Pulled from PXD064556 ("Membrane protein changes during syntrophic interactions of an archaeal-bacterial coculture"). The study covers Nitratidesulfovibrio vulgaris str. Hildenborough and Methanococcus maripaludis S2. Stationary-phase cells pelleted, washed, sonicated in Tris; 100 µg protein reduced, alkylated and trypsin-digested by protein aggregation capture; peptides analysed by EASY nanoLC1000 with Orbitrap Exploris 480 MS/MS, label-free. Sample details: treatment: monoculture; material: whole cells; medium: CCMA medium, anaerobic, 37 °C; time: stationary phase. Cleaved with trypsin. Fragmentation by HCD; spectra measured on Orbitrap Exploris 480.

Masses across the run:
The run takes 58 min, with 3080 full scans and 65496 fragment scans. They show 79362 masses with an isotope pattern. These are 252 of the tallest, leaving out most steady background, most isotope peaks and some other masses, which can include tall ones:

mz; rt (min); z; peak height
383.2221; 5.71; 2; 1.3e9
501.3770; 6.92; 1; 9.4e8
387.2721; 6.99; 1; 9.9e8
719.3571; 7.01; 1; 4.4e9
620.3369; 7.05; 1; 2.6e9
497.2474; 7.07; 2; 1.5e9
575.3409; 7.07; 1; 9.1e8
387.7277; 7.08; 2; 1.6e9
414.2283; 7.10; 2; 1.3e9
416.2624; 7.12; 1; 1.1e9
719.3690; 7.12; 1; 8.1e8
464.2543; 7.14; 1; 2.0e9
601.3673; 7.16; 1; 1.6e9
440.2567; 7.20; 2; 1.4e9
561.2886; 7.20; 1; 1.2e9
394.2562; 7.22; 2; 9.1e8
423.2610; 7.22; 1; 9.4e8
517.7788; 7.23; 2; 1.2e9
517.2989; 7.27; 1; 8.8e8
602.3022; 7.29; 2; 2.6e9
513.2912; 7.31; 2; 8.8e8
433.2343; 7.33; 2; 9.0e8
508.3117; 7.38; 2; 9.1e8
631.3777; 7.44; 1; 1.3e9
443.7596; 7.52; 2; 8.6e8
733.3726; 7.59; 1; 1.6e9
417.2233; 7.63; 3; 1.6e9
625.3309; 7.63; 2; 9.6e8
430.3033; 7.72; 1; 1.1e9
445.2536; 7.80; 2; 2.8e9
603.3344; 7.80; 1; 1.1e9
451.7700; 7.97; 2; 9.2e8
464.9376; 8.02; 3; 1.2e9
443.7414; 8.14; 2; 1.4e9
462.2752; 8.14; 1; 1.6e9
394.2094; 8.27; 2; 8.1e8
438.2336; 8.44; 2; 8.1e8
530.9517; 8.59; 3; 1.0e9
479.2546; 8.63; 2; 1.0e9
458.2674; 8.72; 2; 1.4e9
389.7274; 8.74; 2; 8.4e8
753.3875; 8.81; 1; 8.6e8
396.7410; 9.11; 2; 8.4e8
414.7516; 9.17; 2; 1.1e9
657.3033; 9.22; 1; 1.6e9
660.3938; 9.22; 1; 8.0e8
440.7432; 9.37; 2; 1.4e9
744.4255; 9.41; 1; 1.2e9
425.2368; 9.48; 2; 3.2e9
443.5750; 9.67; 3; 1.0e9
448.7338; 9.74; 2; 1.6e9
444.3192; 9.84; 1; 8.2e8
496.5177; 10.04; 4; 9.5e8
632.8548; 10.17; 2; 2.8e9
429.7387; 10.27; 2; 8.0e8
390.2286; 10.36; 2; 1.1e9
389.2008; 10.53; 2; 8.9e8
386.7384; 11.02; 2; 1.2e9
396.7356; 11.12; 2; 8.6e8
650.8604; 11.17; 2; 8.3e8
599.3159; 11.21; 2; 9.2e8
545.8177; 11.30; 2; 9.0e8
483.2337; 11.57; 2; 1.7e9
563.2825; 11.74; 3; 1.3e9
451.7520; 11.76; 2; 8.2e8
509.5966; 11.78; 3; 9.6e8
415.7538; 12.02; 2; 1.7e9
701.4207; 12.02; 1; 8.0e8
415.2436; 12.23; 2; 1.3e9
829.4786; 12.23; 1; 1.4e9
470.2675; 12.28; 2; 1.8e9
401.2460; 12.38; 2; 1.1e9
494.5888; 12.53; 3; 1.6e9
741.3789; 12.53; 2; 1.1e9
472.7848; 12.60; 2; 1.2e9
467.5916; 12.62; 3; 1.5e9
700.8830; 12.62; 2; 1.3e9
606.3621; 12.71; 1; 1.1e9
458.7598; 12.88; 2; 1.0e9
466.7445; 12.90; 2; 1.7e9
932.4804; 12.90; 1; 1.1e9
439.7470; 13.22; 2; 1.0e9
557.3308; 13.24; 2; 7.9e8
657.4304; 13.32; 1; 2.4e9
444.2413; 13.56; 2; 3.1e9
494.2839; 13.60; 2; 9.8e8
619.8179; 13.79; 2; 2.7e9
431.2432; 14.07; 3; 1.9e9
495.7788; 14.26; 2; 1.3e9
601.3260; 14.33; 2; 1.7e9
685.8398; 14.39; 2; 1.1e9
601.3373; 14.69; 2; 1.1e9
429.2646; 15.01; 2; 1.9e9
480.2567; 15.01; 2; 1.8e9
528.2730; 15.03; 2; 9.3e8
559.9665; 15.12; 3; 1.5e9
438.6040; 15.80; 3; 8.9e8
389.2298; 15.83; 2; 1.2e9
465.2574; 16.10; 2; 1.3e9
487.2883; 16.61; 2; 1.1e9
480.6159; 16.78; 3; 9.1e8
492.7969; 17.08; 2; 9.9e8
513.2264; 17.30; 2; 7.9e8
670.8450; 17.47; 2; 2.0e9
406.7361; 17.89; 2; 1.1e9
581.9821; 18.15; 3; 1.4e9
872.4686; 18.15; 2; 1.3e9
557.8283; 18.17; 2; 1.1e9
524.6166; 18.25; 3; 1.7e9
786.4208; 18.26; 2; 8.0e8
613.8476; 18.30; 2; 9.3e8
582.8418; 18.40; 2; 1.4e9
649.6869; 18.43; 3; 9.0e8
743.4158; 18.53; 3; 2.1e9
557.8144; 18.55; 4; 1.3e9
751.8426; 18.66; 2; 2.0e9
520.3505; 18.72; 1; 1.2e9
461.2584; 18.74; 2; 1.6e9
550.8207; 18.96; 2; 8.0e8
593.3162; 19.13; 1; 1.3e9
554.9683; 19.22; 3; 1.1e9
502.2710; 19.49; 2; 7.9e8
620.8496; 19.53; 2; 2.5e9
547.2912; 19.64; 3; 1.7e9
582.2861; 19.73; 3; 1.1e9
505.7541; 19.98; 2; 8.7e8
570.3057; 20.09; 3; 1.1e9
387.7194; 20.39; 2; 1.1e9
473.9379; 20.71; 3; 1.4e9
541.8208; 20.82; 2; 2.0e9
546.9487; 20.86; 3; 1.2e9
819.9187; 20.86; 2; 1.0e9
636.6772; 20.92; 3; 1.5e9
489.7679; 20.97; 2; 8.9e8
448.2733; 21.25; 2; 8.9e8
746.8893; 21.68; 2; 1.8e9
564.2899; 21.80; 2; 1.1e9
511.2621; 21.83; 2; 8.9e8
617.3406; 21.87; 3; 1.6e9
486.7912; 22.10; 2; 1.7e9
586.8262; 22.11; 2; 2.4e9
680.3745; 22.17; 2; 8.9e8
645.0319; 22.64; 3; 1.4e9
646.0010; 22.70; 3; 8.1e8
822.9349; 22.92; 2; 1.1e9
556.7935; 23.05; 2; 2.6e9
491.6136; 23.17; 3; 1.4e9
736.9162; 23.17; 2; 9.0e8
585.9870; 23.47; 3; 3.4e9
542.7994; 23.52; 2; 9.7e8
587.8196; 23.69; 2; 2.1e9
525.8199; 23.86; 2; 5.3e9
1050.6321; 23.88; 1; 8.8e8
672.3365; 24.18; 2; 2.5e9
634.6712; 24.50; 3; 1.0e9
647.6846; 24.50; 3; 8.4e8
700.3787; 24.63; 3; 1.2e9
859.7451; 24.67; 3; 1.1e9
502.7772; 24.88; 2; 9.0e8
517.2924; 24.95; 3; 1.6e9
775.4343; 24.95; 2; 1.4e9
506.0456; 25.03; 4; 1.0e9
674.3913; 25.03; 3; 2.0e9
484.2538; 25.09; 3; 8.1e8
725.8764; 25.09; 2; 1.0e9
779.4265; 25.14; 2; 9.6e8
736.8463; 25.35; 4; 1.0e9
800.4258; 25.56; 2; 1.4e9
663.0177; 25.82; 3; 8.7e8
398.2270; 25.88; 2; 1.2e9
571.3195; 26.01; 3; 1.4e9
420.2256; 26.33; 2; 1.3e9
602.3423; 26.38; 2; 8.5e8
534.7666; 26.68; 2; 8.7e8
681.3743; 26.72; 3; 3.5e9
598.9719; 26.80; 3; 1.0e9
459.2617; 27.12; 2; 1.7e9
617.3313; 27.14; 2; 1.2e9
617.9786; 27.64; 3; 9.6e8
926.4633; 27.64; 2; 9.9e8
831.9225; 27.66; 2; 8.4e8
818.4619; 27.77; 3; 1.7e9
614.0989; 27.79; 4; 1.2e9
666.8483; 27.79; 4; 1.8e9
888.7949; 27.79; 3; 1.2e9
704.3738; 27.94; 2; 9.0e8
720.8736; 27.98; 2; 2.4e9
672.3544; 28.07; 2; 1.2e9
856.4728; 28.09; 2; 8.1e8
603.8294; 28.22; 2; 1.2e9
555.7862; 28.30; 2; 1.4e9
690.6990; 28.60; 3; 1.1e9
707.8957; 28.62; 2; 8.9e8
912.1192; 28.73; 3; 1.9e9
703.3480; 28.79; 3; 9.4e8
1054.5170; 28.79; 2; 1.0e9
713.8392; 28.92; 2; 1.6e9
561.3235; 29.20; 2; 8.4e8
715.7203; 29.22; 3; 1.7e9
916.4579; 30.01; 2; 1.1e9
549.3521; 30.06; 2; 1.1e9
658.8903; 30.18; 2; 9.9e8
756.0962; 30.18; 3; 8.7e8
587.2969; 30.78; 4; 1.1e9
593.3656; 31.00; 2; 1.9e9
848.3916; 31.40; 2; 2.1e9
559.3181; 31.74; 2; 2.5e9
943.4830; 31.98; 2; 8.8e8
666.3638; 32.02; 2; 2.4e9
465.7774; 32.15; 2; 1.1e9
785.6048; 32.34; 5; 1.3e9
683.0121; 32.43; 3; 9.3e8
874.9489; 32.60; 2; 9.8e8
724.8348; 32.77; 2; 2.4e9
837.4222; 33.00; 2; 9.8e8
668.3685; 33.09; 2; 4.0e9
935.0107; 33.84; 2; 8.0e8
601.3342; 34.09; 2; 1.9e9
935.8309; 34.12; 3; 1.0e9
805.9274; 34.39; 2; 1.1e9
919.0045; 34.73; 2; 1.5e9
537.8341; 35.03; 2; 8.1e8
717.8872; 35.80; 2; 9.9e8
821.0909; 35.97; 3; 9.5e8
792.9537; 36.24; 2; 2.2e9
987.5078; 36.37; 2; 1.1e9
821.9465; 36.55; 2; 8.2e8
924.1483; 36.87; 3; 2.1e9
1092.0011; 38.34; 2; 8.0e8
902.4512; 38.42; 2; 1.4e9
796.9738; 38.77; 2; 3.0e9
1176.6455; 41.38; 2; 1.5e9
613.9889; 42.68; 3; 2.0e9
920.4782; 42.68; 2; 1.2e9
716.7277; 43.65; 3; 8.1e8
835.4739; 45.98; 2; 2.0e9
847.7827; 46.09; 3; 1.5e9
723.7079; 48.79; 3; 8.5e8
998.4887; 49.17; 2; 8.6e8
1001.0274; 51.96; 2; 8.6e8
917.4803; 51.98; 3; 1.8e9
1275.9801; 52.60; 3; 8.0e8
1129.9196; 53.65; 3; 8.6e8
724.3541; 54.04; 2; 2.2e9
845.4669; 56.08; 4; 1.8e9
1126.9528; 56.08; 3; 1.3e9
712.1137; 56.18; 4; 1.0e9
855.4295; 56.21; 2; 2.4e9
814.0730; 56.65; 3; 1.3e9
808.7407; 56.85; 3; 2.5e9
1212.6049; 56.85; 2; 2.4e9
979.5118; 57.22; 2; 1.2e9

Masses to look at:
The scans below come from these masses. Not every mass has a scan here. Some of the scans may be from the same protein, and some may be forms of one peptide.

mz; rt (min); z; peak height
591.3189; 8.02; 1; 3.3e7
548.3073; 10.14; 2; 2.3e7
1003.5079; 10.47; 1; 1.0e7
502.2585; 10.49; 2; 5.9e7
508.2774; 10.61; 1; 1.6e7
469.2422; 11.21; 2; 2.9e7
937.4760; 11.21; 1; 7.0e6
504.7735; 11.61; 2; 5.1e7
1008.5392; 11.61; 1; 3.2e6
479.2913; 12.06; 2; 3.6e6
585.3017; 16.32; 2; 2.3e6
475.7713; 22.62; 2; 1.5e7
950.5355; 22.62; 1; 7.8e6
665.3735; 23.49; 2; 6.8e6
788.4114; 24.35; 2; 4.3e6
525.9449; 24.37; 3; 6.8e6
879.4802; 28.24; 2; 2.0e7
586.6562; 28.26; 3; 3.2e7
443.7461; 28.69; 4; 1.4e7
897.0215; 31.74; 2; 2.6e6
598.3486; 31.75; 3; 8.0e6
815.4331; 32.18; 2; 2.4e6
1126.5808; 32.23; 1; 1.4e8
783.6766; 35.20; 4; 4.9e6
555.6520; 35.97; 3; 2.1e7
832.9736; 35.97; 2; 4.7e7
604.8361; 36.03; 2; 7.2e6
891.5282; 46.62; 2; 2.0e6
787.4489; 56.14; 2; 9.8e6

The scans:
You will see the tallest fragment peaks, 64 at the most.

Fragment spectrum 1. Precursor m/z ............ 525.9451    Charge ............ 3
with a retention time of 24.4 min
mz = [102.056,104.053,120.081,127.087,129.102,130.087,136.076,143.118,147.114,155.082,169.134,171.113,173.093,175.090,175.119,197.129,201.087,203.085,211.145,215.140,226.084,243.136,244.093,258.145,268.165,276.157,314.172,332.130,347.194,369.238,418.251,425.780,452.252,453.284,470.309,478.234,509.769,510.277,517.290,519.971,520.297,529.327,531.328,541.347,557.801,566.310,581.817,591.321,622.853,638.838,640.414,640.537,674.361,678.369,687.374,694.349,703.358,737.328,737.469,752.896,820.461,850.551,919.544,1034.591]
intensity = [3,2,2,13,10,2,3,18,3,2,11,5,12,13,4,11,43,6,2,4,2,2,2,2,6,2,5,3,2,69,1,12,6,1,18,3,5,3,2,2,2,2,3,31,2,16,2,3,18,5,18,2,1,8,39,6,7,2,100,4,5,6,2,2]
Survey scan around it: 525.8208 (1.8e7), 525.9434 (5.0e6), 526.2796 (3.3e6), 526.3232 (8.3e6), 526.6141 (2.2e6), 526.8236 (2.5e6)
Matched peaks: y(1) +K = 147.114 | y(2) +E = 276.157 | y(3) +A = 347.194 | y(4) +M = 478.234 | y(5) +L = 591.321 | y(7) +TK = 820.461 | y(8) +V = 919.544 | y(9)²⁺ +N = 517.290 | y(10)²⁺ +E = 581.817 | y(11)²⁺ +N = 638.838 | y(12)²⁺ +E = 703.358 | b(2) +GL = 171.113 | y(1)-H2O = 129.102 | y(1)-NH3 = 130.087 | y(2)-H2O = 258.145 | y(12)-H2O²⁺ = 694.349 | a(2) = 143.118 | E immonium = 102.056 | M immonium = 104.053
Candidate peptides:
* GLENENVTKLMAEK: 0.90
Source protein: CBS domain-containing protein (MMP0052, Q6M165)
Probably co-isolated: AELPVAPVVR, 2+, precursor 525.82. Ions: y(1) = 175.119 | b(2) = 201.087 | b(3) = 314.172 | y(4) = 470.309 | y(5) = 541.347 | y(6) = 640.414 | y(7) = 737.469 | y(8) = 850.551

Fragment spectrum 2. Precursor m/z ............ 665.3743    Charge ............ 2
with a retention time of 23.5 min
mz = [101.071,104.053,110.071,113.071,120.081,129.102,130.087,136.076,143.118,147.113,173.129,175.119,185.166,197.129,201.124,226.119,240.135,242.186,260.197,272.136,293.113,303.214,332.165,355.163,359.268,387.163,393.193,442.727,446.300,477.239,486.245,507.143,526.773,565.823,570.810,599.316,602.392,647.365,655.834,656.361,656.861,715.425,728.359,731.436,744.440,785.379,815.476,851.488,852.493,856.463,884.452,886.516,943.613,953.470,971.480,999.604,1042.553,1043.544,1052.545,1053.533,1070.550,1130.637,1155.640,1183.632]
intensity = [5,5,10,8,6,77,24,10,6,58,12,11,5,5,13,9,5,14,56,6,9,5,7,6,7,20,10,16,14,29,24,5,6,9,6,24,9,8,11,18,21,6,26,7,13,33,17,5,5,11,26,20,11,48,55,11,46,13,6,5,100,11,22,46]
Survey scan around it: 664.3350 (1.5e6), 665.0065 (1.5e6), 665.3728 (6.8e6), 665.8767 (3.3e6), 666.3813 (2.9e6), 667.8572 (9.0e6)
Matched peaks: y(1) +K = 147.113 | y(2) +I = 260.197 | y(3) +V = 359.268 | y(4) +S = 446.300 | y(6) +GV = 602.392 | y(7) +E = 731.436 | b(2) +RD = 272.136 | b(3) +D = 387.163 | b(5) +LV = 599.316 | b(6) +E = 728.359 | b(7) +G = 785.379 | b(7)²⁺ = 393.193 | b(8) +V = 884.452 | b(8)²⁺ = 442.727 | b(9) +S = 971.480 | b(9)²⁺ = 486.245 | b(10) +V = 1070.550 | b(11) +I = 1183.632 | y(1)-H2O = 129.102 | y(1)-NH3 = 130.087 | y(2)-H2O = 242.186 | y(11)-H2O = 1155.640 | b(9)-H2O = 953.470 | b(9)-H2O²⁺ = 477.239 | b(10)-H2O = 1052.545 | b(10)-NH3 = 1053.533 | b(10)-H2O²⁺ = 526.773 | a(10) = 1042.553 | precursor-H2O²⁺ = 656.361 | precursor-NH3²⁺ = 656.861
Candidate peptides:
* RDDLVEGVSVIK: 0.99
Source protein: CBS domain-containing protein (MMP0052, Q6M165)

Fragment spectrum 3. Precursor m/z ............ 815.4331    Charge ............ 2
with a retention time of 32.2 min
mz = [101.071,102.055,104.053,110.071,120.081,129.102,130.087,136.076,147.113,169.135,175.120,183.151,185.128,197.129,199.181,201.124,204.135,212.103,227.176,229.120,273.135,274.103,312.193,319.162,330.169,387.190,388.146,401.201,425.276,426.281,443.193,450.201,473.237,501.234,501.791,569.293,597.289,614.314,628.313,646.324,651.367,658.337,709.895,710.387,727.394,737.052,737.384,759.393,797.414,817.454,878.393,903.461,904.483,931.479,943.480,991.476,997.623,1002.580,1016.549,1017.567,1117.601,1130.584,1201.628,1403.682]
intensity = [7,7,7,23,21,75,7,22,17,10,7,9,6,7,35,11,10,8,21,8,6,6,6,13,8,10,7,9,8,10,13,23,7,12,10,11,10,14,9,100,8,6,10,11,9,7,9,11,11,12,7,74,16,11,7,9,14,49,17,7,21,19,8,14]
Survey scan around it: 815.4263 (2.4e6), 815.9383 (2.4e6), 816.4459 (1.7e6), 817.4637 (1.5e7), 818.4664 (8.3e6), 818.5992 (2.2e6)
Matched peaks: y(1) +K = 147.113 | y(2) +G = 204.135 | y(3) +D = 319.162 | y(4) +M = 450.201 | y(6) +PV = 646.324 | y(9) +SGI = 903.461 | y(10) +I = 1016.549 | y(11) +N = 1130.584 | y(12) +A = 1201.628 | y(14) +SD = 1403.682 | b(2) +LL = 227.176 | b(6) = 614.314 | b(7) +I = 727.394 | y(1)-H2O = 129.102 | y(1)-NH3 = 130.087 | y(6)-H2O = 628.313 | b(6)-NH3 = 597.289 | b(8)-NH3 = 797.414 | a(2) = 199.181 | PV-CO internal = 169.135 | PV internal = 197.129 | LS internal = 201.124 | SDA internal = 274.103 | LSDA internal = 387.190 | SDAN internal = 388.146 | PVMD internal = 443.193 | M immonium = 104.053
Candidate peptides:
* LLSDANISGIPVMDGK: 0.99
Source protein: CBS domain-containing protein (MMP0052, Q6M165)

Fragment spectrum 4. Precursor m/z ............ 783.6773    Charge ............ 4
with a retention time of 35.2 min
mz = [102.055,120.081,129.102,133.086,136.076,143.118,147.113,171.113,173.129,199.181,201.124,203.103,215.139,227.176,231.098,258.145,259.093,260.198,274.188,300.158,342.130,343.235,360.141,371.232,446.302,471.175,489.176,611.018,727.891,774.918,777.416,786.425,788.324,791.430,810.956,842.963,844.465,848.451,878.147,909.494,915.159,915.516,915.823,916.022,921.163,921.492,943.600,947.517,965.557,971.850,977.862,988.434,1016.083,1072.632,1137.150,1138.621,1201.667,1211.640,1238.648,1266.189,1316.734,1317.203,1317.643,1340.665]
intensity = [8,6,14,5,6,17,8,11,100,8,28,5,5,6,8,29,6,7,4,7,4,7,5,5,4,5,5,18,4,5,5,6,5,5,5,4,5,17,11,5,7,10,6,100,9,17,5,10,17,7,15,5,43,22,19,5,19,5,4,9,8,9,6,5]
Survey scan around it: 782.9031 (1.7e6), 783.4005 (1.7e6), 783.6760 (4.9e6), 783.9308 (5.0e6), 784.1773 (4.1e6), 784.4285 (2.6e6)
Compared with scan 2, the neutral mass is about 1801.95 Da heavier. Recurring here: scan 2's y(1), y(2) and y(4).
Matched peaks: y(1) +K = 147.113 | y(2) +I = 260.198 | y(4) +SV = 446.302 | y(9) = 943.600 | y(14)²⁺ = 810.956 | y(16)²⁺ +PI = 916.022 | y(16)³⁺ = 611.018 | y(17)²⁺ +V = 965.557 | y(18)²⁺ +T = 1016.083 | y(19)²⁺ +I = 1072.632 | y(20)²⁺ +E = 1137.150 | y(21)²⁺ +E = 1201.667 | y(22)²⁺ +E = 1266.189 | y(22)³⁺ = 844.465 | y(23)²⁺ +T = 1316.734 | y(23)³⁺ = 878.147 | y(24)³⁺ +E = 921.163 | y(26)³⁺ +GL = 977.862 | b(2) +SL = 201.124 | b(3) +G = 258.145 | b(4) +L = 371.232 | y(1)-H2O = 129.102 | y(4)-NH3²⁺ = 215.139 | a(2) = 173.129 | a(4) = 343.235 | LG-CO internal = 143.118 | LG internal = 171.113 | ET-CO internal = 203.103 | ET internal = 231.098 | EE internal = 259.093 | GLE internal = 300.158 | ETE-H2O internal = 342.130 | ETE internal = 360.141 | E immonium = 102.055 | Y immonium = 136.076 | y(24)³⁺ isotope = 921.492
Candidate peptides:
* SLGLETEEEITVPIYKRDDLVEGVSVIK: 0.99
Source protein: CBS domain-containing protein (MMP0052, Q6M165)

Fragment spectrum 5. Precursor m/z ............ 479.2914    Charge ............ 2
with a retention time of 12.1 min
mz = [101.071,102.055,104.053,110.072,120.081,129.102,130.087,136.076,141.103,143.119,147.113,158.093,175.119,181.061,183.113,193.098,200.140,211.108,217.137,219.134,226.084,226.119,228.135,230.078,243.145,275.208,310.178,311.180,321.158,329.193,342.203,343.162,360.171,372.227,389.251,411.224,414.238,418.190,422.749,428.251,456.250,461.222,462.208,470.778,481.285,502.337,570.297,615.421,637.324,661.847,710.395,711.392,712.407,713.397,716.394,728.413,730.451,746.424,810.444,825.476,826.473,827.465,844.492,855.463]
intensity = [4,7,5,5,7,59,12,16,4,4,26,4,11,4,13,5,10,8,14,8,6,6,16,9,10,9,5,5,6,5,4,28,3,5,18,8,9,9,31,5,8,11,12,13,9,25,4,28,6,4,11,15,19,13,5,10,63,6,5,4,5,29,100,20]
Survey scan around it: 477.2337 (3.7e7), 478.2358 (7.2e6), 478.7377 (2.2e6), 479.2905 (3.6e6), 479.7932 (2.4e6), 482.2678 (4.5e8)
Matched peaks: y(1) +K = 147.113 | y(2) +K = 275.208 | y(5) +NLL = 615.421 | y(6) +D = 730.451 | y(7) +N = 844.492 | y(7)²⁺ = 422.749 | b(2) +LN = 228.135 | b(3) +D = 343.162 | y(1)-H2O = 129.102 | y(1)-NH3 = 130.087 | y(7)-H2O = 826.473 | y(7)-NH3 = 827.465 | y(7)-NH3²⁺ = 414.238 | b(2)-NH3 = 211.108 | a(2) = 200.140 | precursor-NH3²⁺ = 470.778 | ND internal = 230.078
Candidate peptides:
* LNDNLLKK: 0.98
Source protein: Uncharacterized protein (HNP94_001416, A0A7J9PNX3)

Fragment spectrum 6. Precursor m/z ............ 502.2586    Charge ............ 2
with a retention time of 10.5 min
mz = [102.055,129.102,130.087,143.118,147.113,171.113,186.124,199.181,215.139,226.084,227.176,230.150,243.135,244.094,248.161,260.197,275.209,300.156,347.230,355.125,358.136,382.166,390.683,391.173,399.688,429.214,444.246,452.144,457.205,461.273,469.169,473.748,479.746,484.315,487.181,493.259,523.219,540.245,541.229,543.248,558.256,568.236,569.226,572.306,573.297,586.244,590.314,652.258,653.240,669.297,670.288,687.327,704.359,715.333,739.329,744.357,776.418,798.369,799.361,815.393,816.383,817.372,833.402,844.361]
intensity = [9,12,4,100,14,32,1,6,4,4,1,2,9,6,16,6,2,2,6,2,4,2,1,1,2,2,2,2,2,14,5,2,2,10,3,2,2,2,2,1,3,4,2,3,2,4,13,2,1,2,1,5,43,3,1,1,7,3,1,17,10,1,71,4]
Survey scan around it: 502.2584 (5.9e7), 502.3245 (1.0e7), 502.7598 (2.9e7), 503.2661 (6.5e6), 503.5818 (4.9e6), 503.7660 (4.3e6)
Against scan 1, this peptide measures about 572.31 Da lighter. The peaks in common include that scan's b(2) and y(1). Moved by the same mass: that scan's y(8) to 347.230 (y(3) here).
Matched peaks: y(1) +K = 147.113 | y(2) +T = 248.161 | y(3) +V = 347.230 | y(4) +N = 461.273 | y(5) +E = 590.314 | y(6) +N = 704.359 | y(7) +E = 833.402 | y(8)²⁺ +L = 473.748 | b(2) +GL = 171.113 | b(3) +E = 300.156 | b(5) +NE = 543.248 | y(1)-H2O = 129.102 | y(1)-NH3 = 130.087 | y(2)-H2O = 230.150 | y(4)-NH3 = 444.246 | y(5)-H2O = 572.306 | y(6)-NH3 = 687.327 | y(7)-H2O = 815.393 | y(7)-NH3 = 816.383 | b(7)-NH3 = 739.329 | a(2) = 143.118 | LE-CO internal = 215.139 | EN-H2O internal = 226.084 | LE internal = 243.135 | EN internal = 244.094 | NEN internal = 358.136 | NENV internal = 457.205 | ENEN internal = 487.181 | E immonium = 102.055
Candidate peptides:
* GLENENVTK: 0.99
Source protein: CBS domain-containing protein (MMP0052, Q6M165)

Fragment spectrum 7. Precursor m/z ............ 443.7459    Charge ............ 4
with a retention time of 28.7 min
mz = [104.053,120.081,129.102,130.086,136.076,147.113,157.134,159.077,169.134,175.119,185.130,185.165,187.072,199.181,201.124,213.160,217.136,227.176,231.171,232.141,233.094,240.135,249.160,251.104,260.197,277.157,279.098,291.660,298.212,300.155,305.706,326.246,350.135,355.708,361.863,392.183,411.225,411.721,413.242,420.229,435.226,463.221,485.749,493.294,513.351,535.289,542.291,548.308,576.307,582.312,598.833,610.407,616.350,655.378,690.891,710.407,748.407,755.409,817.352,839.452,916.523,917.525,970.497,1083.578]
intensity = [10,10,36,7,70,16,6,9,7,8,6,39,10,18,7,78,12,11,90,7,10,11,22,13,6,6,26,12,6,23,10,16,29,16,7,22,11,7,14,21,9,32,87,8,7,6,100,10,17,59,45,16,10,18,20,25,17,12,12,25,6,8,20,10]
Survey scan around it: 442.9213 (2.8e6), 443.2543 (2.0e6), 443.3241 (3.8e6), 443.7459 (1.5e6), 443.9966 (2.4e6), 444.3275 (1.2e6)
Matched peaks: y(1) +R = 175.119 | y(2) +G = 232.141 | y(5) +HNV = 582.312 | y(5)²⁺ = 291.660 | y(6) +K = 710.407 | y(6)²⁺ = 355.708 | y(7) +E = 839.452 | y(7)²⁺ = 420.229 | y(8) +M = 970.497 | y(8)²⁺ = 485.749 | y(9) +L = 1083.578 | y(9)²⁺ = 542.291 | y(9)³⁺ = 361.863 | y(10)²⁺ +I = 598.833 | y(11)²⁺ +L = 655.378 | y(12)²⁺ +A = 690.891 | y(13)²⁺ +D = 748.407 | b(2) +IY = 277.157 | b(3) +D = 392.183 | b(4) +A = 463.221 | b(5) +L = 576.307 | y(7)-H2O²⁺ = 411.225 | y(7)-NH3²⁺ = 411.721 | a(2) = 249.160 | a(4) = 435.226 | a(5) = 548.308 | AL-CO internal = 157.134 | DA-CO internal = 159.077 | AL internal = 185.130 | DA internal = 187.072 | LI-CO internal = 199.181 | LI internal = 227.176 | YD-CO internal = 251.104 | YD internal = 279.098 | ALI internal = 298.212 | DAL internal = 300.155 | YDA internal = 350.135 | DALI internal = 413.242 | M immonium = 104.053 | Y immonium = 136.076
Candidate peptides:
* IYDALILMEKHNVGR: 0.99
Source protein: CBS domain-containing protein (MMP0052, Q6M165)

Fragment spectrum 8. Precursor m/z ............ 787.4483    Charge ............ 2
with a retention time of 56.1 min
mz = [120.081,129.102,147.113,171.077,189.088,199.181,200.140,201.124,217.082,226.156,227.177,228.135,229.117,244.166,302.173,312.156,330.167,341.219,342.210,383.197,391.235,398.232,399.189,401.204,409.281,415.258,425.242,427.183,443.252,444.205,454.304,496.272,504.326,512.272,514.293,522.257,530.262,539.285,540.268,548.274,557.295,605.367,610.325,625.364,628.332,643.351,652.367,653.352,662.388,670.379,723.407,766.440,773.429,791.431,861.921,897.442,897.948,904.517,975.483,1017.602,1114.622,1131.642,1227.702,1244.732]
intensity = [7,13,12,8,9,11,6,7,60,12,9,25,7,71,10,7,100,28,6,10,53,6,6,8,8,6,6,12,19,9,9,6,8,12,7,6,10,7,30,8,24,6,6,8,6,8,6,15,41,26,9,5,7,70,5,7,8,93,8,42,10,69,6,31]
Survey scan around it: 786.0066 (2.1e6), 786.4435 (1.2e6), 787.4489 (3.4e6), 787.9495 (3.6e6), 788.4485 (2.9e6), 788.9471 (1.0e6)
Matched peaks: y(1) +K = 147.113 | y(2) +P = 244.166 | y(3) +F = 391.235 | y(5) +TI = 605.367 | y(6) +G = 662.388 | y(7) +E = 791.431 | y(8) +I = 904.517 | y(9) +L = 1017.602 | y(10) +N = 1131.642 | y(11) +L = 1244.732 | b(2) +TD = 217.082 | b(3) +I = 330.167 | b(4) +L = 443.252 | b(5) +N = 557.295 | b(6) +L = 670.379 | y(1)-H2O = 129.102 | y(2)-H2O = 226.156 | y(10)-NH3 = 1114.622 | y(11)-NH3 = 1227.702 | b(3)-H2O = 312.156 | b(4)-H2O = 425.242 | b(5)-H2O = 539.285 | b(5)-NH3 = 540.268 | b(6)-H2O = 652.367 | b(6)-NH3 = 653.352 | b(7)-NH3 = 766.440 | a(2) = 189.088 | a(3) = 302.173 | a(4) = 415.258 | IL-CO internal = 199.181 | LN-CO internal = 200.140 | DI-CO internal = 201.124 | IL internal = 227.177 | LN internal = 228.135 | DI internal = 229.117 | ILN internal = 341.219 | IEGT internal = 401.204 | ILNL internal = 454.304 | F immonium = 120.081
Candidate peptides:
* TDILNLIEGTIFPK: 0.99
Source protein: CBS domain-containing protein (MMP0052, Q6M165)

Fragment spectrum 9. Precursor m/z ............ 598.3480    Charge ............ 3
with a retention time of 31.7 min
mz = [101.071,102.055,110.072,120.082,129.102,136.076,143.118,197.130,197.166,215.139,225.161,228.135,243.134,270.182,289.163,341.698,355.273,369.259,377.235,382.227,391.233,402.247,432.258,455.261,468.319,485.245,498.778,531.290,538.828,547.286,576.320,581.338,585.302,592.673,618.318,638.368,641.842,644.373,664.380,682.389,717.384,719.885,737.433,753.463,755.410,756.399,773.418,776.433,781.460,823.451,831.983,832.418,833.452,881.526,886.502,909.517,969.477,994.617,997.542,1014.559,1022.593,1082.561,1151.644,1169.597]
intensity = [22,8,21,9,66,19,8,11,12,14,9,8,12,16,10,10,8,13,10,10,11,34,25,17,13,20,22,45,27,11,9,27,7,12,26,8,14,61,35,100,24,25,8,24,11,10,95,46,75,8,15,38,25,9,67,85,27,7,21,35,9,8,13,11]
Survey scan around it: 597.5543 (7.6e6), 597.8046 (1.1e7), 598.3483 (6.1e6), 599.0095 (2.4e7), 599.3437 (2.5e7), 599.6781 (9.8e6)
Matched peaks: y(4) = 432.258 | y(5) +D = 547.286 | y(6) +A = 618.318 | y(7) +V = 717.384 | y(8) +D = 832.418 | y(9) +H = 969.477 | y(9)²⁺ = 485.245 | y(10) +L = 1082.561 | y(11) +S = 1169.597 | y(11)²⁺ = 585.302 | y(12)²⁺ +L = 641.842 | y(14)²⁺ +GV = 719.885 | y(15)²⁺ +L = 776.433 | b(3) +KLL = 355.273 | b(10)²⁺ = 538.828 | b(2)-NH3 = 225.161 | precursor-NH3³⁺ = 592.673 | LGV internal = 270.182 | H immonium = 110.072
Candidate peptides:
* KLLGVLSLHDVADAVSR: 0.99
Source protein: CBS domain-containing protein (MMP0052, Q6M165)
Probably co-isolated: VRIPDTVQIEIELRN, 3+, precursor 599.01. Ions: y(2) = 289.163 | b(3) = 369.259 | y(3) = 402.247 | y(4) = 531.290 | b(5) = 581.338 | y(5) = 644.373 | b(6) = 682.389 | y(6) = 773.418 | b(7) = 781.460 | y(7) = 886.502 | b(8) = 909.517 | y(8) = 1014.559 | b(10) = 1151.644

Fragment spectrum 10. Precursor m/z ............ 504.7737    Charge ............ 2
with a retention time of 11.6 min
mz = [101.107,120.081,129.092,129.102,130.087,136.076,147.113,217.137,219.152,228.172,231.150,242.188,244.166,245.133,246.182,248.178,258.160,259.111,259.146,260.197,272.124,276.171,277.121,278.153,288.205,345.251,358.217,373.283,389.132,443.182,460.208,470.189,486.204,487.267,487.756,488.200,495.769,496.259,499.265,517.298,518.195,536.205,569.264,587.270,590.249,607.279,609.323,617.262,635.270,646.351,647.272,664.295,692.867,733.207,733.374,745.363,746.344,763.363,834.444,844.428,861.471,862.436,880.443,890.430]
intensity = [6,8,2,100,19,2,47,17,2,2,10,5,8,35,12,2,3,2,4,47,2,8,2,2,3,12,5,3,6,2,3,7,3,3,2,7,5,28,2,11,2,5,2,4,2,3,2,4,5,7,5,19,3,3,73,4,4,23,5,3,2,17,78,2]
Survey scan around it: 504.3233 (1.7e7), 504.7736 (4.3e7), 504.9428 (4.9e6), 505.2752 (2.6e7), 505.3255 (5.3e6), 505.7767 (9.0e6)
Matched peaks: y(1) +K = 147.113 | y(2) +V = 246.182 | y(3) +V = 345.251 | y(5) +GD = 517.298 | y(7) +SE = 733.374 | y(8) +F = 880.443 | b(2) +KF = 276.171 | b(6) = 664.295 | b(7) +V = 763.363 | b(8) +V = 862.436 | y(1)-H2O = 129.102 | y(1)-NH3 = 130.087 | y(2)-H2O = 228.172 | b(2)-H2O = 258.160 | b(2)-NH3 = 259.146 | b(6)-NH3 = 647.272 | b(7)-NH3 = 746.344 | b(8)-H2O = 844.428 | a(1) = 101.107 | a(2) = 248.178 | precursor-H2O²⁺ = 495.769 | precursor-NH3²⁺ = 496.259 | GDV internal = 272.124 | SEGD internal = 389.132 | F immonium = 120.081
Candidate peptides:
* KFSEGDVVK: 0.99
Source protein: CBS domain-containing protein (MMP0052, Q6M165)

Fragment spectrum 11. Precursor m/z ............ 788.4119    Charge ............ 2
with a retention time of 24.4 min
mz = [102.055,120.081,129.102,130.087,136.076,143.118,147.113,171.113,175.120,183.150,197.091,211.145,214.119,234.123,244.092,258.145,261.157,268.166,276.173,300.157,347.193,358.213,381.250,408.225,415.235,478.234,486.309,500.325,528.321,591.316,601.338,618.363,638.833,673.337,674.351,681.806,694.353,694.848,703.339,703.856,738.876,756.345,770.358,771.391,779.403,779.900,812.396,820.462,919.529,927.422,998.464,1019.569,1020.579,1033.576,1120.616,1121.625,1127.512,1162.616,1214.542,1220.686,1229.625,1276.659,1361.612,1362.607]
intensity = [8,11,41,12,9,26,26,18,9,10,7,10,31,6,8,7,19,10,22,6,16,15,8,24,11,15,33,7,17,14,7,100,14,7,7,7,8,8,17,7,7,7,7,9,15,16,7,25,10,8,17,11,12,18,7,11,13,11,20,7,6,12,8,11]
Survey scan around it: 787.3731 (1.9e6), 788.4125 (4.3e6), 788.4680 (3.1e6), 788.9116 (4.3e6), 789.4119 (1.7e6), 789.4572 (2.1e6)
Same neutral mass as scan 1, in a different charge state and at about the same time. The peaks in common include scan 1's b(2), y(1), y(3), y(4), y(5), y(7), y(8) and y(11)²⁺.
Matched peaks: y(1) +K = 147.113 | y(3) +AE = 347.193 | y(4) +M = 478.234 | y(5) +L = 591.316 | y(7) +TK = 820.462 | y(8) +V = 919.529 | y(9) +N = 1033.576 | y(10) +E = 1162.616 | y(11) +N = 1276.659 | y(11)²⁺ = 638.833 | b(2) +GL = 171.113 | b(3) +E = 300.157 | b(11) = 1229.625 | y(1)-H2O = 129.102 | y(1)-NH3 = 130.087 | y(2)-H2O = 258.145 | y(12)-H2O²⁺ = 694.353 | y(12)-NH3²⁺ = 694.848 | a(2) = 143.118 | precursor-H2O²⁺ = 779.403 | precursor-NH3²⁺ = 779.900 | E immonium = 102.055
Candidate peptides:
* GLENENVTKLMAEK: 0.99
Source protein: CBS domain-containing protein (MMP0052, Q6M165)

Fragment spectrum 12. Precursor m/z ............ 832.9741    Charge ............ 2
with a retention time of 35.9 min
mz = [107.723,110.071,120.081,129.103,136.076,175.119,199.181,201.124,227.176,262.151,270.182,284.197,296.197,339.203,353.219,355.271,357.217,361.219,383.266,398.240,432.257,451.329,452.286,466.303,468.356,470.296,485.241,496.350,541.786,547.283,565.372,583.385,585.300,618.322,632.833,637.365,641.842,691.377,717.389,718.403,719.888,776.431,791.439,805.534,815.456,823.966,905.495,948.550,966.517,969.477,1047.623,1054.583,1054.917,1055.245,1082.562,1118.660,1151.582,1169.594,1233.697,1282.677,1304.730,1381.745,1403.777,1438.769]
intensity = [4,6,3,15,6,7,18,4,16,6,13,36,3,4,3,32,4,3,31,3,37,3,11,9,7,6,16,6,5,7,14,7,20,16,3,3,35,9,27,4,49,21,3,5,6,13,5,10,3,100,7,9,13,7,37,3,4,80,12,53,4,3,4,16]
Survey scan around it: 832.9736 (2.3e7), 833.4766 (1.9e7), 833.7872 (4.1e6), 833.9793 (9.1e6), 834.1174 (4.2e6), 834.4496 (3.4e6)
Compared with scan 9, the neutral mass is about 128.09 Da lighter. Shared peaks include scan 9's y(9), y(9)²⁺, y(10), y(11), y(11)²⁺, y(12)²⁺, y(14)²⁺ and y(15)²⁺.
Matched peaks: y(1) +R = 175.119 | y(2) +S = 262.151 | y(3) +V = 361.219 | y(4) +A = 432.257 | y(5) +D = 547.283 | y(6) +A = 618.322 | y(7) +V = 717.389 | y(9) +HD = 969.477 | y(9)²⁺ = 485.241 | y(10) +L = 1082.562 | y(10)²⁺ = 541.786 | y(11) +S = 1169.594 | y(11)²⁺ = 585.300 | y(12) +L = 1282.677 | y(12)²⁺ = 641.842 | y(13) +V = 1381.745 | y(13)²⁺ = 691.377 | y(14) +G = 1438.769 | y(14)²⁺ = 719.888 | y(15)²⁺ +L = 776.431 | b(2) +LL = 227.176 | b(3) +G = 284.197 | b(4) +V = 383.266 | b(5) +L = 496.350 | b(6) +S = 583.385 | b(9) +LHD = 948.550 | b(10) +V = 1047.623 | b(11) +A = 1118.660 | b(12) +D = 1233.697 | b(13) +A = 1304.730 | y(11)-H2O = 1151.582 | y(12)-H2O²⁺ = 632.833 | b(6)-H2O = 565.372 | a(2) = 199.181 | a(4) = 355.271 | a(5) = 468.356 | precursor-H2O²⁺ = 823.966 | LS internal = 201.124 | LGV internal = 270.182 | H immonium = 110.071
Candidate peptides:
* LLGVLSLHDVADAVSR: 0.99
Source protein: CBS domain-containing protein (MMP0052, Q6M165)

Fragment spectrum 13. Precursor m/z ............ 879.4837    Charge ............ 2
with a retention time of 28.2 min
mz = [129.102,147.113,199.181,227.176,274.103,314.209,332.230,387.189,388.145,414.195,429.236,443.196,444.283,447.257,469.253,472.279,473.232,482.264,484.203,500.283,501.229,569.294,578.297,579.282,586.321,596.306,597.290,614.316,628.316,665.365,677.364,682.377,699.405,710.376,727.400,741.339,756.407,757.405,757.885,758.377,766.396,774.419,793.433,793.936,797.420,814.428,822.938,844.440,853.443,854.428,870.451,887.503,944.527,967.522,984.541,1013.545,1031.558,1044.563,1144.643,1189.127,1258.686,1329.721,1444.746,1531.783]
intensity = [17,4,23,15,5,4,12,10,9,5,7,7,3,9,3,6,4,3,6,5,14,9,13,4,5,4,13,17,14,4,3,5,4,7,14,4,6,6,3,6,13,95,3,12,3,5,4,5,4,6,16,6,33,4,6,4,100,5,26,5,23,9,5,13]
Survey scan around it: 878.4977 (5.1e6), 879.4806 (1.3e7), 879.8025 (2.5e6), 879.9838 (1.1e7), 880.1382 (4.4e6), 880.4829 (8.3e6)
Against scan 3, the neutral mass is about 128.10 Da heavier. The peaks in common include that scan's b(2), b(6), b(7) and y(1). Shifted by that mass: scan 3's y(2) to 332.230 (y(3) here), y(3) to 447.257 (y(4) here), y(4) to 578.297 (y(5) here), y(6) to 774.419 (y(7) here), y(9) to 1031.558 (y(10) here).
Matched peaks: y(1) +K = 147.113 | y(3) +GK = 332.230 | y(4) +D = 447.257 | y(5) +M = 578.297 | y(6) +V = 677.364 | y(7) +P = 774.419 | y(8) +I = 887.503 | y(9) +G = 944.527 | y(10) +S = 1031.558 | y(11) +I = 1144.643 | y(12) +N = 1258.686 | y(13) +A = 1329.721 | y(13)²⁺ = 665.365 | y(14) +D = 1444.746 | y(15) +S = 1531.783 | y(15)²⁺ = 766.396 | y(16)²⁺ +L = 822.938 | b(2) +LL = 227.176 | b(3) +S = 314.209 | b(4) +D = 429.236 | b(6) +AN = 614.316 | b(7) +I = 727.400 | b(8) +S = 814.428 | b(10) +GI = 984.541 | y(1)-H2O = 129.102 | y(7)-H2O = 756.407 | y(10)-H2O = 1013.545 | y(15)-NH3²⁺ = 757.885 | b(5)-H2O = 482.264 | b(6)-H2O = 596.306 | b(6)-NH3 = 597.290 | b(7)-NH3 = 710.376 | b(9)-H2O = 853.443 | b(9)-NH3 = 854.428 | a(2) = 199.181 | a(6) = 586.321 | a(7) = 699.405 | SDA internal = 274.103 | LSDA internal = 387.189 | SDAN internal = 388.145 | PVMD internal = 443.196 | PVMDGK internal = 628.316
Candidate peptides:
* LLSDANISGIPVMDGKK: 0.99
Source protein: CBS domain-containing protein (MMP0052, Q6M165)

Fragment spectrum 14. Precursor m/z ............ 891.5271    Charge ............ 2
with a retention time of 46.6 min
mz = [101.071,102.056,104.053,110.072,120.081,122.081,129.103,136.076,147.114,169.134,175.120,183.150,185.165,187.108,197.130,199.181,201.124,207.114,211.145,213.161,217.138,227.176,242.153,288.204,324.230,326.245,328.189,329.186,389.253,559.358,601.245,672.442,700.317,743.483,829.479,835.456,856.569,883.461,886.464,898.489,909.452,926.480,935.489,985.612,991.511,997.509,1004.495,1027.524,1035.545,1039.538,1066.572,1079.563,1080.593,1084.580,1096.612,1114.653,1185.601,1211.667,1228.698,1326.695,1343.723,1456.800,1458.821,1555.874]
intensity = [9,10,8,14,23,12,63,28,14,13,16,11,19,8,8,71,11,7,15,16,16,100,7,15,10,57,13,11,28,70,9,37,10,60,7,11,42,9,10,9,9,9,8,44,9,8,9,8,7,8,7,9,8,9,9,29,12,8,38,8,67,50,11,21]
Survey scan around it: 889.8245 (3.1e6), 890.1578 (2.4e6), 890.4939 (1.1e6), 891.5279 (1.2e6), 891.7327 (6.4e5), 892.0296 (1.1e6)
Matched peaks: y(1) +R = 175.120 | y(3) +LT = 389.253 | y(5) +GI = 559.358 | y(6) +I = 672.442 | y(7) +A = 743.483 | y(8) +I = 856.569 | y(9) +E = 985.612 | y(10) +E = 1114.653 | y(11) +N = 1228.698 | y(12) +D = 1343.723 | y(13) +L = 1456.800 | y(14) +V = 1555.874 | b(2) +LI = 227.176 | b(3) +V = 326.245 | b(8) = 926.480 | y(11)-NH3 = 1211.667 | y(12)-NH3 = 1326.695 | b(8)-NH3 = 909.452 | a(2) = 199.181 | a(8) = 898.489 | IV-CO internal = 185.165 | IV internal = 213.161 | AIG internal = 242.153 | VLD internal = 328.189 | E immonium = 102.056
Candidate peptides:
* LIVLDNEEIAIGILTR: 0.98
Source protein: CBS domain-containing protein (MMP0052, Q6M165)

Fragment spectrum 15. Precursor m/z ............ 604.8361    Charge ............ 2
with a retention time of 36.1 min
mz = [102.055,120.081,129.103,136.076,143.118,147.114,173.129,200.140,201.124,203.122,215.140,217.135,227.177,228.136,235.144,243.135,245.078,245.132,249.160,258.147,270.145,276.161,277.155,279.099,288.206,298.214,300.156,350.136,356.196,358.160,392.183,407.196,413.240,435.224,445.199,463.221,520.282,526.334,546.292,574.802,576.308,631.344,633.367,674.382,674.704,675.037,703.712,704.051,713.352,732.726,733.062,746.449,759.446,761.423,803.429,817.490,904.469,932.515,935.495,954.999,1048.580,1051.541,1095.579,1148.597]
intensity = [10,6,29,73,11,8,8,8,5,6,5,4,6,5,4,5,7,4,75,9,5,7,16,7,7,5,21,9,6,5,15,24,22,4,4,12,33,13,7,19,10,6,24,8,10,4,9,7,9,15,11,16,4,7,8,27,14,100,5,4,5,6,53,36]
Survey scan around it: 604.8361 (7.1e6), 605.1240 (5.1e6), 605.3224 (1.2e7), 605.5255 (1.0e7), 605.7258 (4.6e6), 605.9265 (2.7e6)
Against scan 7, this peptide measures about 563.30 Da lighter. The peaks in common include that scan's b(2), b(3), b(4) and b(5). Shifted by that mass: that scan's y(6) to 147.114 (y(1) here), y(8) to 407.196 (y(3) here), y(9) to 520.282 (y(4) here).
Matched peaks: y(1) +K = 147.114 | y(3) +ME = 407.196 | y(4) +L = 520.282 | y(5) +I = 633.367 | y(6) +L = 746.449 | y(7) +A = 817.490 | y(8) +D = 932.515 | y(9) +Y = 1095.579 | b(2) +IY = 277.155 | b(3) +D = 392.183 | b(4) +A = 463.221 | b(5) +L = 576.308 | y(1)-H2O = 129.103 | y(2)-H2O = 258.147 | a(2) = 249.160 | a(4) = 435.224 | LI internal = 227.177 | LM internal = 245.132 | YD internal = 279.099 | ALI internal = 298.214 | DAL internal = 300.156 | YDA internal = 350.136 | DALI internal = 413.240 | E immonium = 102.055 | Y immonium = 136.076
Candidate peptides:
* IYDALILMEK: 0.99
Source protein: CBS domain-containing protein (MMP0052, Q6M165)
Probably co-isolated: AGINIDEISSLEDFKKIPFTEKEELR, 5+, precursor 605.12. Ions: y(2) = 288.206 | b(4) = 356.196 | y(4) = 546.292 | y(5) = 674.382 | b(7) = 713.352 | y(6) = 803.429 | y(8) = 1051.541 | y(9) = 1148.597

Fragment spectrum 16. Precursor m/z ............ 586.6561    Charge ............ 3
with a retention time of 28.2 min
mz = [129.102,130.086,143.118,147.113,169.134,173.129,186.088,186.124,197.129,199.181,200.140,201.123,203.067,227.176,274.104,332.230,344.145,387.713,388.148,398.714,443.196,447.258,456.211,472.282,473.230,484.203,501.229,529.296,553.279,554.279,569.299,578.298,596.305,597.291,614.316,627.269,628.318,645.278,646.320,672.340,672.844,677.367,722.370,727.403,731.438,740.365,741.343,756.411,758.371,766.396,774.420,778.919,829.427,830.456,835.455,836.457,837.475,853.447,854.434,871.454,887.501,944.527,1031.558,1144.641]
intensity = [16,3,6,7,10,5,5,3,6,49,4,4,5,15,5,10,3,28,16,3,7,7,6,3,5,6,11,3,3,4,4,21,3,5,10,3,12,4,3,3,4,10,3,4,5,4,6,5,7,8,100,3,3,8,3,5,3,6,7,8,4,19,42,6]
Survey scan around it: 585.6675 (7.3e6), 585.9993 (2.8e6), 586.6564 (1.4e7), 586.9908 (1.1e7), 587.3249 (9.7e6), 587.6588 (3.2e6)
The same neutral mass as scan 13, at another charge and at about the same time. Shared peaks include that scan's y(5), y(6), y(7), y(8), y(9), y(10), y(11) and y(15)²⁺.
Matched peaks: y(1) +K = 147.113 | y(3) +GK = 332.230 | y(4) +D = 447.258 | y(5) +M = 578.298 | y(6) +V = 677.367 | y(7) +P = 774.420 | y(7)²⁺ = 387.713 | y(8) +I = 887.501 | y(9) +G = 944.527 | y(10) +S = 1031.558 | y(11) +I = 1144.641 | y(15)²⁺ = 766.396 | b(2) +LL = 227.176 | b(6) = 614.316 | b(7) +I = 727.403 | b(9) +SG = 871.454 | y(1)-H2O = 129.102 | y(1)-NH3 = 130.086 | y(7)-H2O = 756.411 | b(6)-H2O = 596.305 | b(6)-NH3 = 597.291 | b(9)-H2O = 853.447 | b(9)-NH3 = 854.434 | a(2) = 199.181 | PV-CO internal = 169.134 | LS-CO internal = 173.129 | AN internal = 186.088 | GK internal = 186.124 | PV internal = 197.129 | LS internal = 201.123 | SD internal = 203.067 | SDA internal = 274.104 | SDAN internal = 388.148 | PVMD internal = 443.196 | PVMDGK internal = 628.318
Candidate peptides:
* LLSDANISGIPVMDGKK: 0.99
Source protein: CBS domain-containing protein (MMP0052, Q6M165)

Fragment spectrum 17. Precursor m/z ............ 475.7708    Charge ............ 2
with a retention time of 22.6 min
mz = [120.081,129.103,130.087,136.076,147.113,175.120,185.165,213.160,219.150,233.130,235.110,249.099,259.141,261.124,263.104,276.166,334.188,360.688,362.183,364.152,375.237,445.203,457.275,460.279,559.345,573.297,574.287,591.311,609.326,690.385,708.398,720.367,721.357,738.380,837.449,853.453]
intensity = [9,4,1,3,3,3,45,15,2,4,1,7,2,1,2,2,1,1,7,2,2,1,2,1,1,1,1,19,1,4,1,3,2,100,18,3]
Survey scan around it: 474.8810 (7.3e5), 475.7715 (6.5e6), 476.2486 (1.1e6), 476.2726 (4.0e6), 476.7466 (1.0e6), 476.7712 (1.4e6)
Matched peaks: y(1) +R = 175.120 | y(2) +T = 276.166 | y(3) +V = 375.237 | y(5) +DT = 591.311 | y(6) +F = 738.380 | y(7) +V = 837.449 | b(2) +IV = 213.160 | y(2)-NH3 = 259.141 | y(5)-H2O = 573.297 | y(5)-NH3 = 574.287 | y(6)-H2O = 720.367 | y(6)-NH3 = 721.357 | y(6)-H2O²⁺ = 360.688 | a(2) = 185.165 | FD-CO internal = 235.110 | FD internal = 263.104 | FDT internal = 364.152 | F immonium = 120.081
Candidate peptides:
* IVFDTVTR: 0.95
Source protein: CBS domain-containing protein (MMP0052, Q6M165)

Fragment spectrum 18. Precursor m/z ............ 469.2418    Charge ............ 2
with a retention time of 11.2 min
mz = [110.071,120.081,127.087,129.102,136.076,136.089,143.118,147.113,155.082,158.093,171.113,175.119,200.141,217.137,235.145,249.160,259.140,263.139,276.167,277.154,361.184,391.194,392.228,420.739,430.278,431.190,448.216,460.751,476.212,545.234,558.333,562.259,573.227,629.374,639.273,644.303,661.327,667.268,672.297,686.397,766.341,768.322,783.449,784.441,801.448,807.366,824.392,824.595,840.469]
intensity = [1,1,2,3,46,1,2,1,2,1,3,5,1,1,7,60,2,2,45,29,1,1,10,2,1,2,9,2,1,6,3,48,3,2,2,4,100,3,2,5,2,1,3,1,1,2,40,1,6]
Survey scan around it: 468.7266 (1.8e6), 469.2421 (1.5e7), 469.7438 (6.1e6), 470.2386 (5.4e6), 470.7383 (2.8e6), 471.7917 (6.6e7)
Matched peaks: y(1) +R = 175.119 | y(2) +T = 276.167 | y(3) +D = 391.194 | y(4) +G = 448.216 | y(5) +N = 562.259 | y(6) +V = 661.327 | y(7) +Y = 824.392 | b(2) +IY = 277.154 | y(1)-NH3 = 158.093 | y(4)-NH3 = 431.190 | y(5)-NH3 = 545.234 | y(7)-NH3 = 807.366 | b(6)-H2O = 644.303 | a(2) = 249.160 | YV-CO internal = 235.145 | YV internal = 263.139 | Y immonium = 136.076
Candidate peptides:
* IYVNGDTR: 0.99
Source protein: CBS domain-containing protein (MMP0052, Q6M165)

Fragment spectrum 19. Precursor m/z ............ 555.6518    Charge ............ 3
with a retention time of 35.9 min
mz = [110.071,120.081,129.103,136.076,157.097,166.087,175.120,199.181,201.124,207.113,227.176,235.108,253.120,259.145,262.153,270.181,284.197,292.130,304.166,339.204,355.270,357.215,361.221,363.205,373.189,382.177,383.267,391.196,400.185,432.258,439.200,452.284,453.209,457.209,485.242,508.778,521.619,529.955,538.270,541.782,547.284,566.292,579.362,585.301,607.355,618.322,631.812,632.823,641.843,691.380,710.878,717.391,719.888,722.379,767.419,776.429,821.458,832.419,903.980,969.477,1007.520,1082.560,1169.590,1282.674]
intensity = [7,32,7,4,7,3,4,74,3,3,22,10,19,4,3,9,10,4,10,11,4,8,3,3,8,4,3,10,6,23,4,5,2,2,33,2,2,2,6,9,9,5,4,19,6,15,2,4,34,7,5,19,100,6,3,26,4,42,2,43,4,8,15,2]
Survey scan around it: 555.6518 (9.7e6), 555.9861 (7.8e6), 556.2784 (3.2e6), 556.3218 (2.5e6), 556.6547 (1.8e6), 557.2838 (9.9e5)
Same neutral mass as scan 12, at another charge and at about the same time. The peaks in common include that scan's y(10)²⁺, y(11), y(11)²⁺, y(12), y(12)²⁺, y(13)²⁺, y(14)²⁺ and y(15)²⁺.
Matched peaks: y(1) +R = 175.120 | y(2) +S = 262.153 | y(3) +V = 361.221 | y(4) +A = 432.258 | y(5) +D = 547.284 | y(6) +A = 618.322 | y(7) +V = 717.391 | y(8) +D = 832.419 | y(9) +H = 969.477 | y(9)²⁺ = 485.242 | y(10) +L = 1082.560 | y(10)²⁺ = 541.782 | y(11) +S = 1169.590 | y(11)²⁺ = 585.301 | y(12) +L = 1282.674 | y(12)²⁺ = 641.843 | y(13)²⁺ +V = 691.380 | y(14)²⁺ +G = 719.888 | y(15)²⁺ +L = 776.429 | b(2) +LL = 227.176 | b(3) +G = 284.197 | b(4) +V = 383.267 | y(14)-H2O²⁺ = 710.878 | y(15)-H2O²⁺ = 767.419 | a(2) = 199.181 | a(4) = 355.270 | GV-CO internal = 129.103 | GV internal = 157.097 | LS internal = 201.124 | LGV internal = 270.181 | GVLS internal = 357.215 | SLHD internal = 453.209 | H immonium = 110.071
Candidate peptides:
* LLGVLSLHDVADAVSR: 0.99
Source protein: CBS domain-containing protein (MMP0052, Q6M165)

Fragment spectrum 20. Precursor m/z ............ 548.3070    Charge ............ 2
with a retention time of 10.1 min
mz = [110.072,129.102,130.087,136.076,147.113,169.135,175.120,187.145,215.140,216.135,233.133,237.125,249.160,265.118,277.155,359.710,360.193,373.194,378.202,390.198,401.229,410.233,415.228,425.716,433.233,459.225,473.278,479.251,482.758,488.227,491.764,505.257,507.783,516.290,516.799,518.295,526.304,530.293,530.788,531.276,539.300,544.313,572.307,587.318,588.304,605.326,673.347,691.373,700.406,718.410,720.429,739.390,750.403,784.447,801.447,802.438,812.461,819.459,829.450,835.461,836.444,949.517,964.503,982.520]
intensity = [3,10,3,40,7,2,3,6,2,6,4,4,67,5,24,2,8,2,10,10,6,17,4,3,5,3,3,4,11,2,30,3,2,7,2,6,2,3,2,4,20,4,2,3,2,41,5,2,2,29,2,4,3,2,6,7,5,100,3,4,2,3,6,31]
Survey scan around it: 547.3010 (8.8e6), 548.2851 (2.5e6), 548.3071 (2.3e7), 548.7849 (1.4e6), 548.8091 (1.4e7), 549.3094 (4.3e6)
Matched peaks: y(1) +K = 147.113 | y(3) +NE = 390.198 | y(4) +K = 518.295 | y(5) +S = 605.326 | y(6) +I = 718.410 | y(6)²⁺ = 359.710 | y(7) +T = 819.459 | y(7)²⁺ = 410.233 | y(8) +Y = 982.520 | y(8)²⁺ = 491.764 | b(2) +IY = 277.155 | b(3) +T = 378.202 | y(1)-H2O = 129.102 | y(1)-NH3 = 130.087 | y(5)-H2O = 587.318 | y(5)-NH3 = 588.304 | y(6)-H2O = 700.406 | y(7)-H2O = 801.447 | y(7)-H2O²⁺ = 401.229 | y(8)-H2O = 964.503 | y(8)-H2O²⁺ = 482.758 | b(3)-H2O = 360.193 | b(4)-H2O = 473.278 | b(7)-H2O = 802.438 | a(2) = 249.160 | precursor-H2O²⁺ = 539.300 | TI-CO internal = 187.145 | TI internal = 215.140 | SK internal = 216.135 | YT-CO internal = 237.125 | YT internal = 265.118 | Y immonium = 136.076
Candidate peptides:
* IYTISKNEK: 0.99
Source protein: CBS domain-containing protein (MMP0052, Q6M165)

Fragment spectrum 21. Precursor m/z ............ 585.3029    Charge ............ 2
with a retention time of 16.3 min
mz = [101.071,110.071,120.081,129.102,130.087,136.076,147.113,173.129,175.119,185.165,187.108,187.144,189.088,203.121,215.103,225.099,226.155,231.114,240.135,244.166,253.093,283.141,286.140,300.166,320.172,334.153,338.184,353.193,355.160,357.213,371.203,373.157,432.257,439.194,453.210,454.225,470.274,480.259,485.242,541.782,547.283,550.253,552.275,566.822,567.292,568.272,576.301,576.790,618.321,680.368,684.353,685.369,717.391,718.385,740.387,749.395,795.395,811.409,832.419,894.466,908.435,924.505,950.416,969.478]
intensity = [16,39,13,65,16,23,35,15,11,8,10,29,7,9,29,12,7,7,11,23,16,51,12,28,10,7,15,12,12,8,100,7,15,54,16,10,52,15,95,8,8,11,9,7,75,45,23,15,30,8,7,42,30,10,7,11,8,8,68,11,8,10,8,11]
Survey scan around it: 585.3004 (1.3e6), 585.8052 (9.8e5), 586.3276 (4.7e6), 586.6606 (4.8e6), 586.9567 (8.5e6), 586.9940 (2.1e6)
Relative to scan 19, the neutral mass is about 495.34 Da lighter. Recurring here: that scan's y(4), y(5), y(6), y(7), y(8), y(9), y(9)²⁺ and y(10)²⁺.
Matched peaks: y(1) +R = 175.119 | y(4) +AVS = 432.257 | y(5) +D = 547.283 | y(6) +A = 618.321 | y(7) +V = 717.391 | y(8) +D = 832.419 | y(9) +H = 969.478 | y(9)²⁺ = 485.242 | y(10)²⁺ +L = 541.782 | b(3) +SLH = 338.184 | b(4) +D = 453.210 | b(5) +V = 552.275 | b(3)-H2O = 320.172 | a(2) = 173.129 | precursor-H2O²⁺ = 576.301 | precursor-NH3²⁺ = 576.790 | DVA internal = 286.140 | H immonium = 110.071
Candidate peptides:
* SLHDVADAVSR: 0.99
Source protein: CBS domain-containing protein (MMP0052, Q6M165)

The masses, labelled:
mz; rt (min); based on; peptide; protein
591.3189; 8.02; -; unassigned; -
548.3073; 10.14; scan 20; IYTISKNEK; CBS domain-containing protein (Q6M165)
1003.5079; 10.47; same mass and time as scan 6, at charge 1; GLENENVTK; CBS domain-containing protein (Q6M165)
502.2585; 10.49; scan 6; GLENENVTK; CBS domain-containing protein (Q6M165)
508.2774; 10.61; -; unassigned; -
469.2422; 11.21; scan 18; IYVNGDTR; CBS domain-containing protein (Q6M165)
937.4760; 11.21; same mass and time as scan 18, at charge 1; IYVNGDTR; CBS domain-containing protein (Q6M165)
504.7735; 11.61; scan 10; KFSEGDVVK; CBS domain-containing protein (Q6M165)
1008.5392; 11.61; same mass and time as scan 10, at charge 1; KFSEGDVVK; CBS domain-containing protein (Q6M165)
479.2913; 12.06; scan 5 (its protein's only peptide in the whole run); LNDNLLKK; Uncharacterized protein (A0A7J9PNX3) (rests on one peptide)
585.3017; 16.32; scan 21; SLHDVADAVSR; CBS domain-containing protein (Q6M165)
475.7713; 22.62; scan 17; IVFDTVTR; CBS domain-containing protein (Q6M165)
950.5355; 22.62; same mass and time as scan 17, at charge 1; IVFDTVTR; CBS domain-containing protein (Q6M165)
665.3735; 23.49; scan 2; RDDLVEGVSVIK; CBS domain-containing protein (Q6M165)
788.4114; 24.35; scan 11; GLENENVTKLMAEK; CBS domain-containing protein (Q6M165)
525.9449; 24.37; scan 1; GLENENVTKLMAEK; CBS domain-containing protein (Q6M165)
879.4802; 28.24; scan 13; LLSDANISGIPVMDGKK; CBS domain-containing protein (Q6M165)
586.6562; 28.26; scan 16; LLSDANISGIPVMDGKK; CBS domain-containing protein (Q6M165)
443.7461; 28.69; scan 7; IYDALILMEKHNVGR; CBS domain-containing protein (Q6M165)
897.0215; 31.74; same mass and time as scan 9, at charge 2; KLLGVLSLHDVADAVSR; CBS domain-containing protein (Q6M165)
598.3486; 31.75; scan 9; KLLGVLSLHDVADAVSR; CBS domain-containing protein (Q6M165)
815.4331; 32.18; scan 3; LLSDANISGIPVMDGK; CBS domain-containing protein (Q6M165)
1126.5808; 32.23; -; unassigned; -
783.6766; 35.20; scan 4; SLGLETEEEITVPIYKRDDLVEGVSVIK; CBS domain-containing protein (Q6M165)
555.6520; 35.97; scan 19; LLGVLSLHDVADAVSR; CBS domain-containing protein (Q6M165)
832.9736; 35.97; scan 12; LLGVLSLHDVADAVSR; CBS domain-containing protein (Q6M165)
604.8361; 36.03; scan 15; IYDALILMEK; CBS domain-containing protein (Q6M165)
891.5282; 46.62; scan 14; LIVLDNEEIAIGILTR; CBS domain-containing protein (Q6M165)
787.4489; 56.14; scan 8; TDILNLIEGTIFPK; CBS domain-containing protein (Q6M165)

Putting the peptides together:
- Scans 1, 2, 3, 4, 6, 7, 8, 9, 10, 11, 12, 13, 14, 15, 16, 17, 18, 19, 20 and 21: 17 peptides of CBS domain-containing protein (MMP0052, Q6M165). These scans cover residues 73-108, 116-132 and 196-296 of its 303 residues.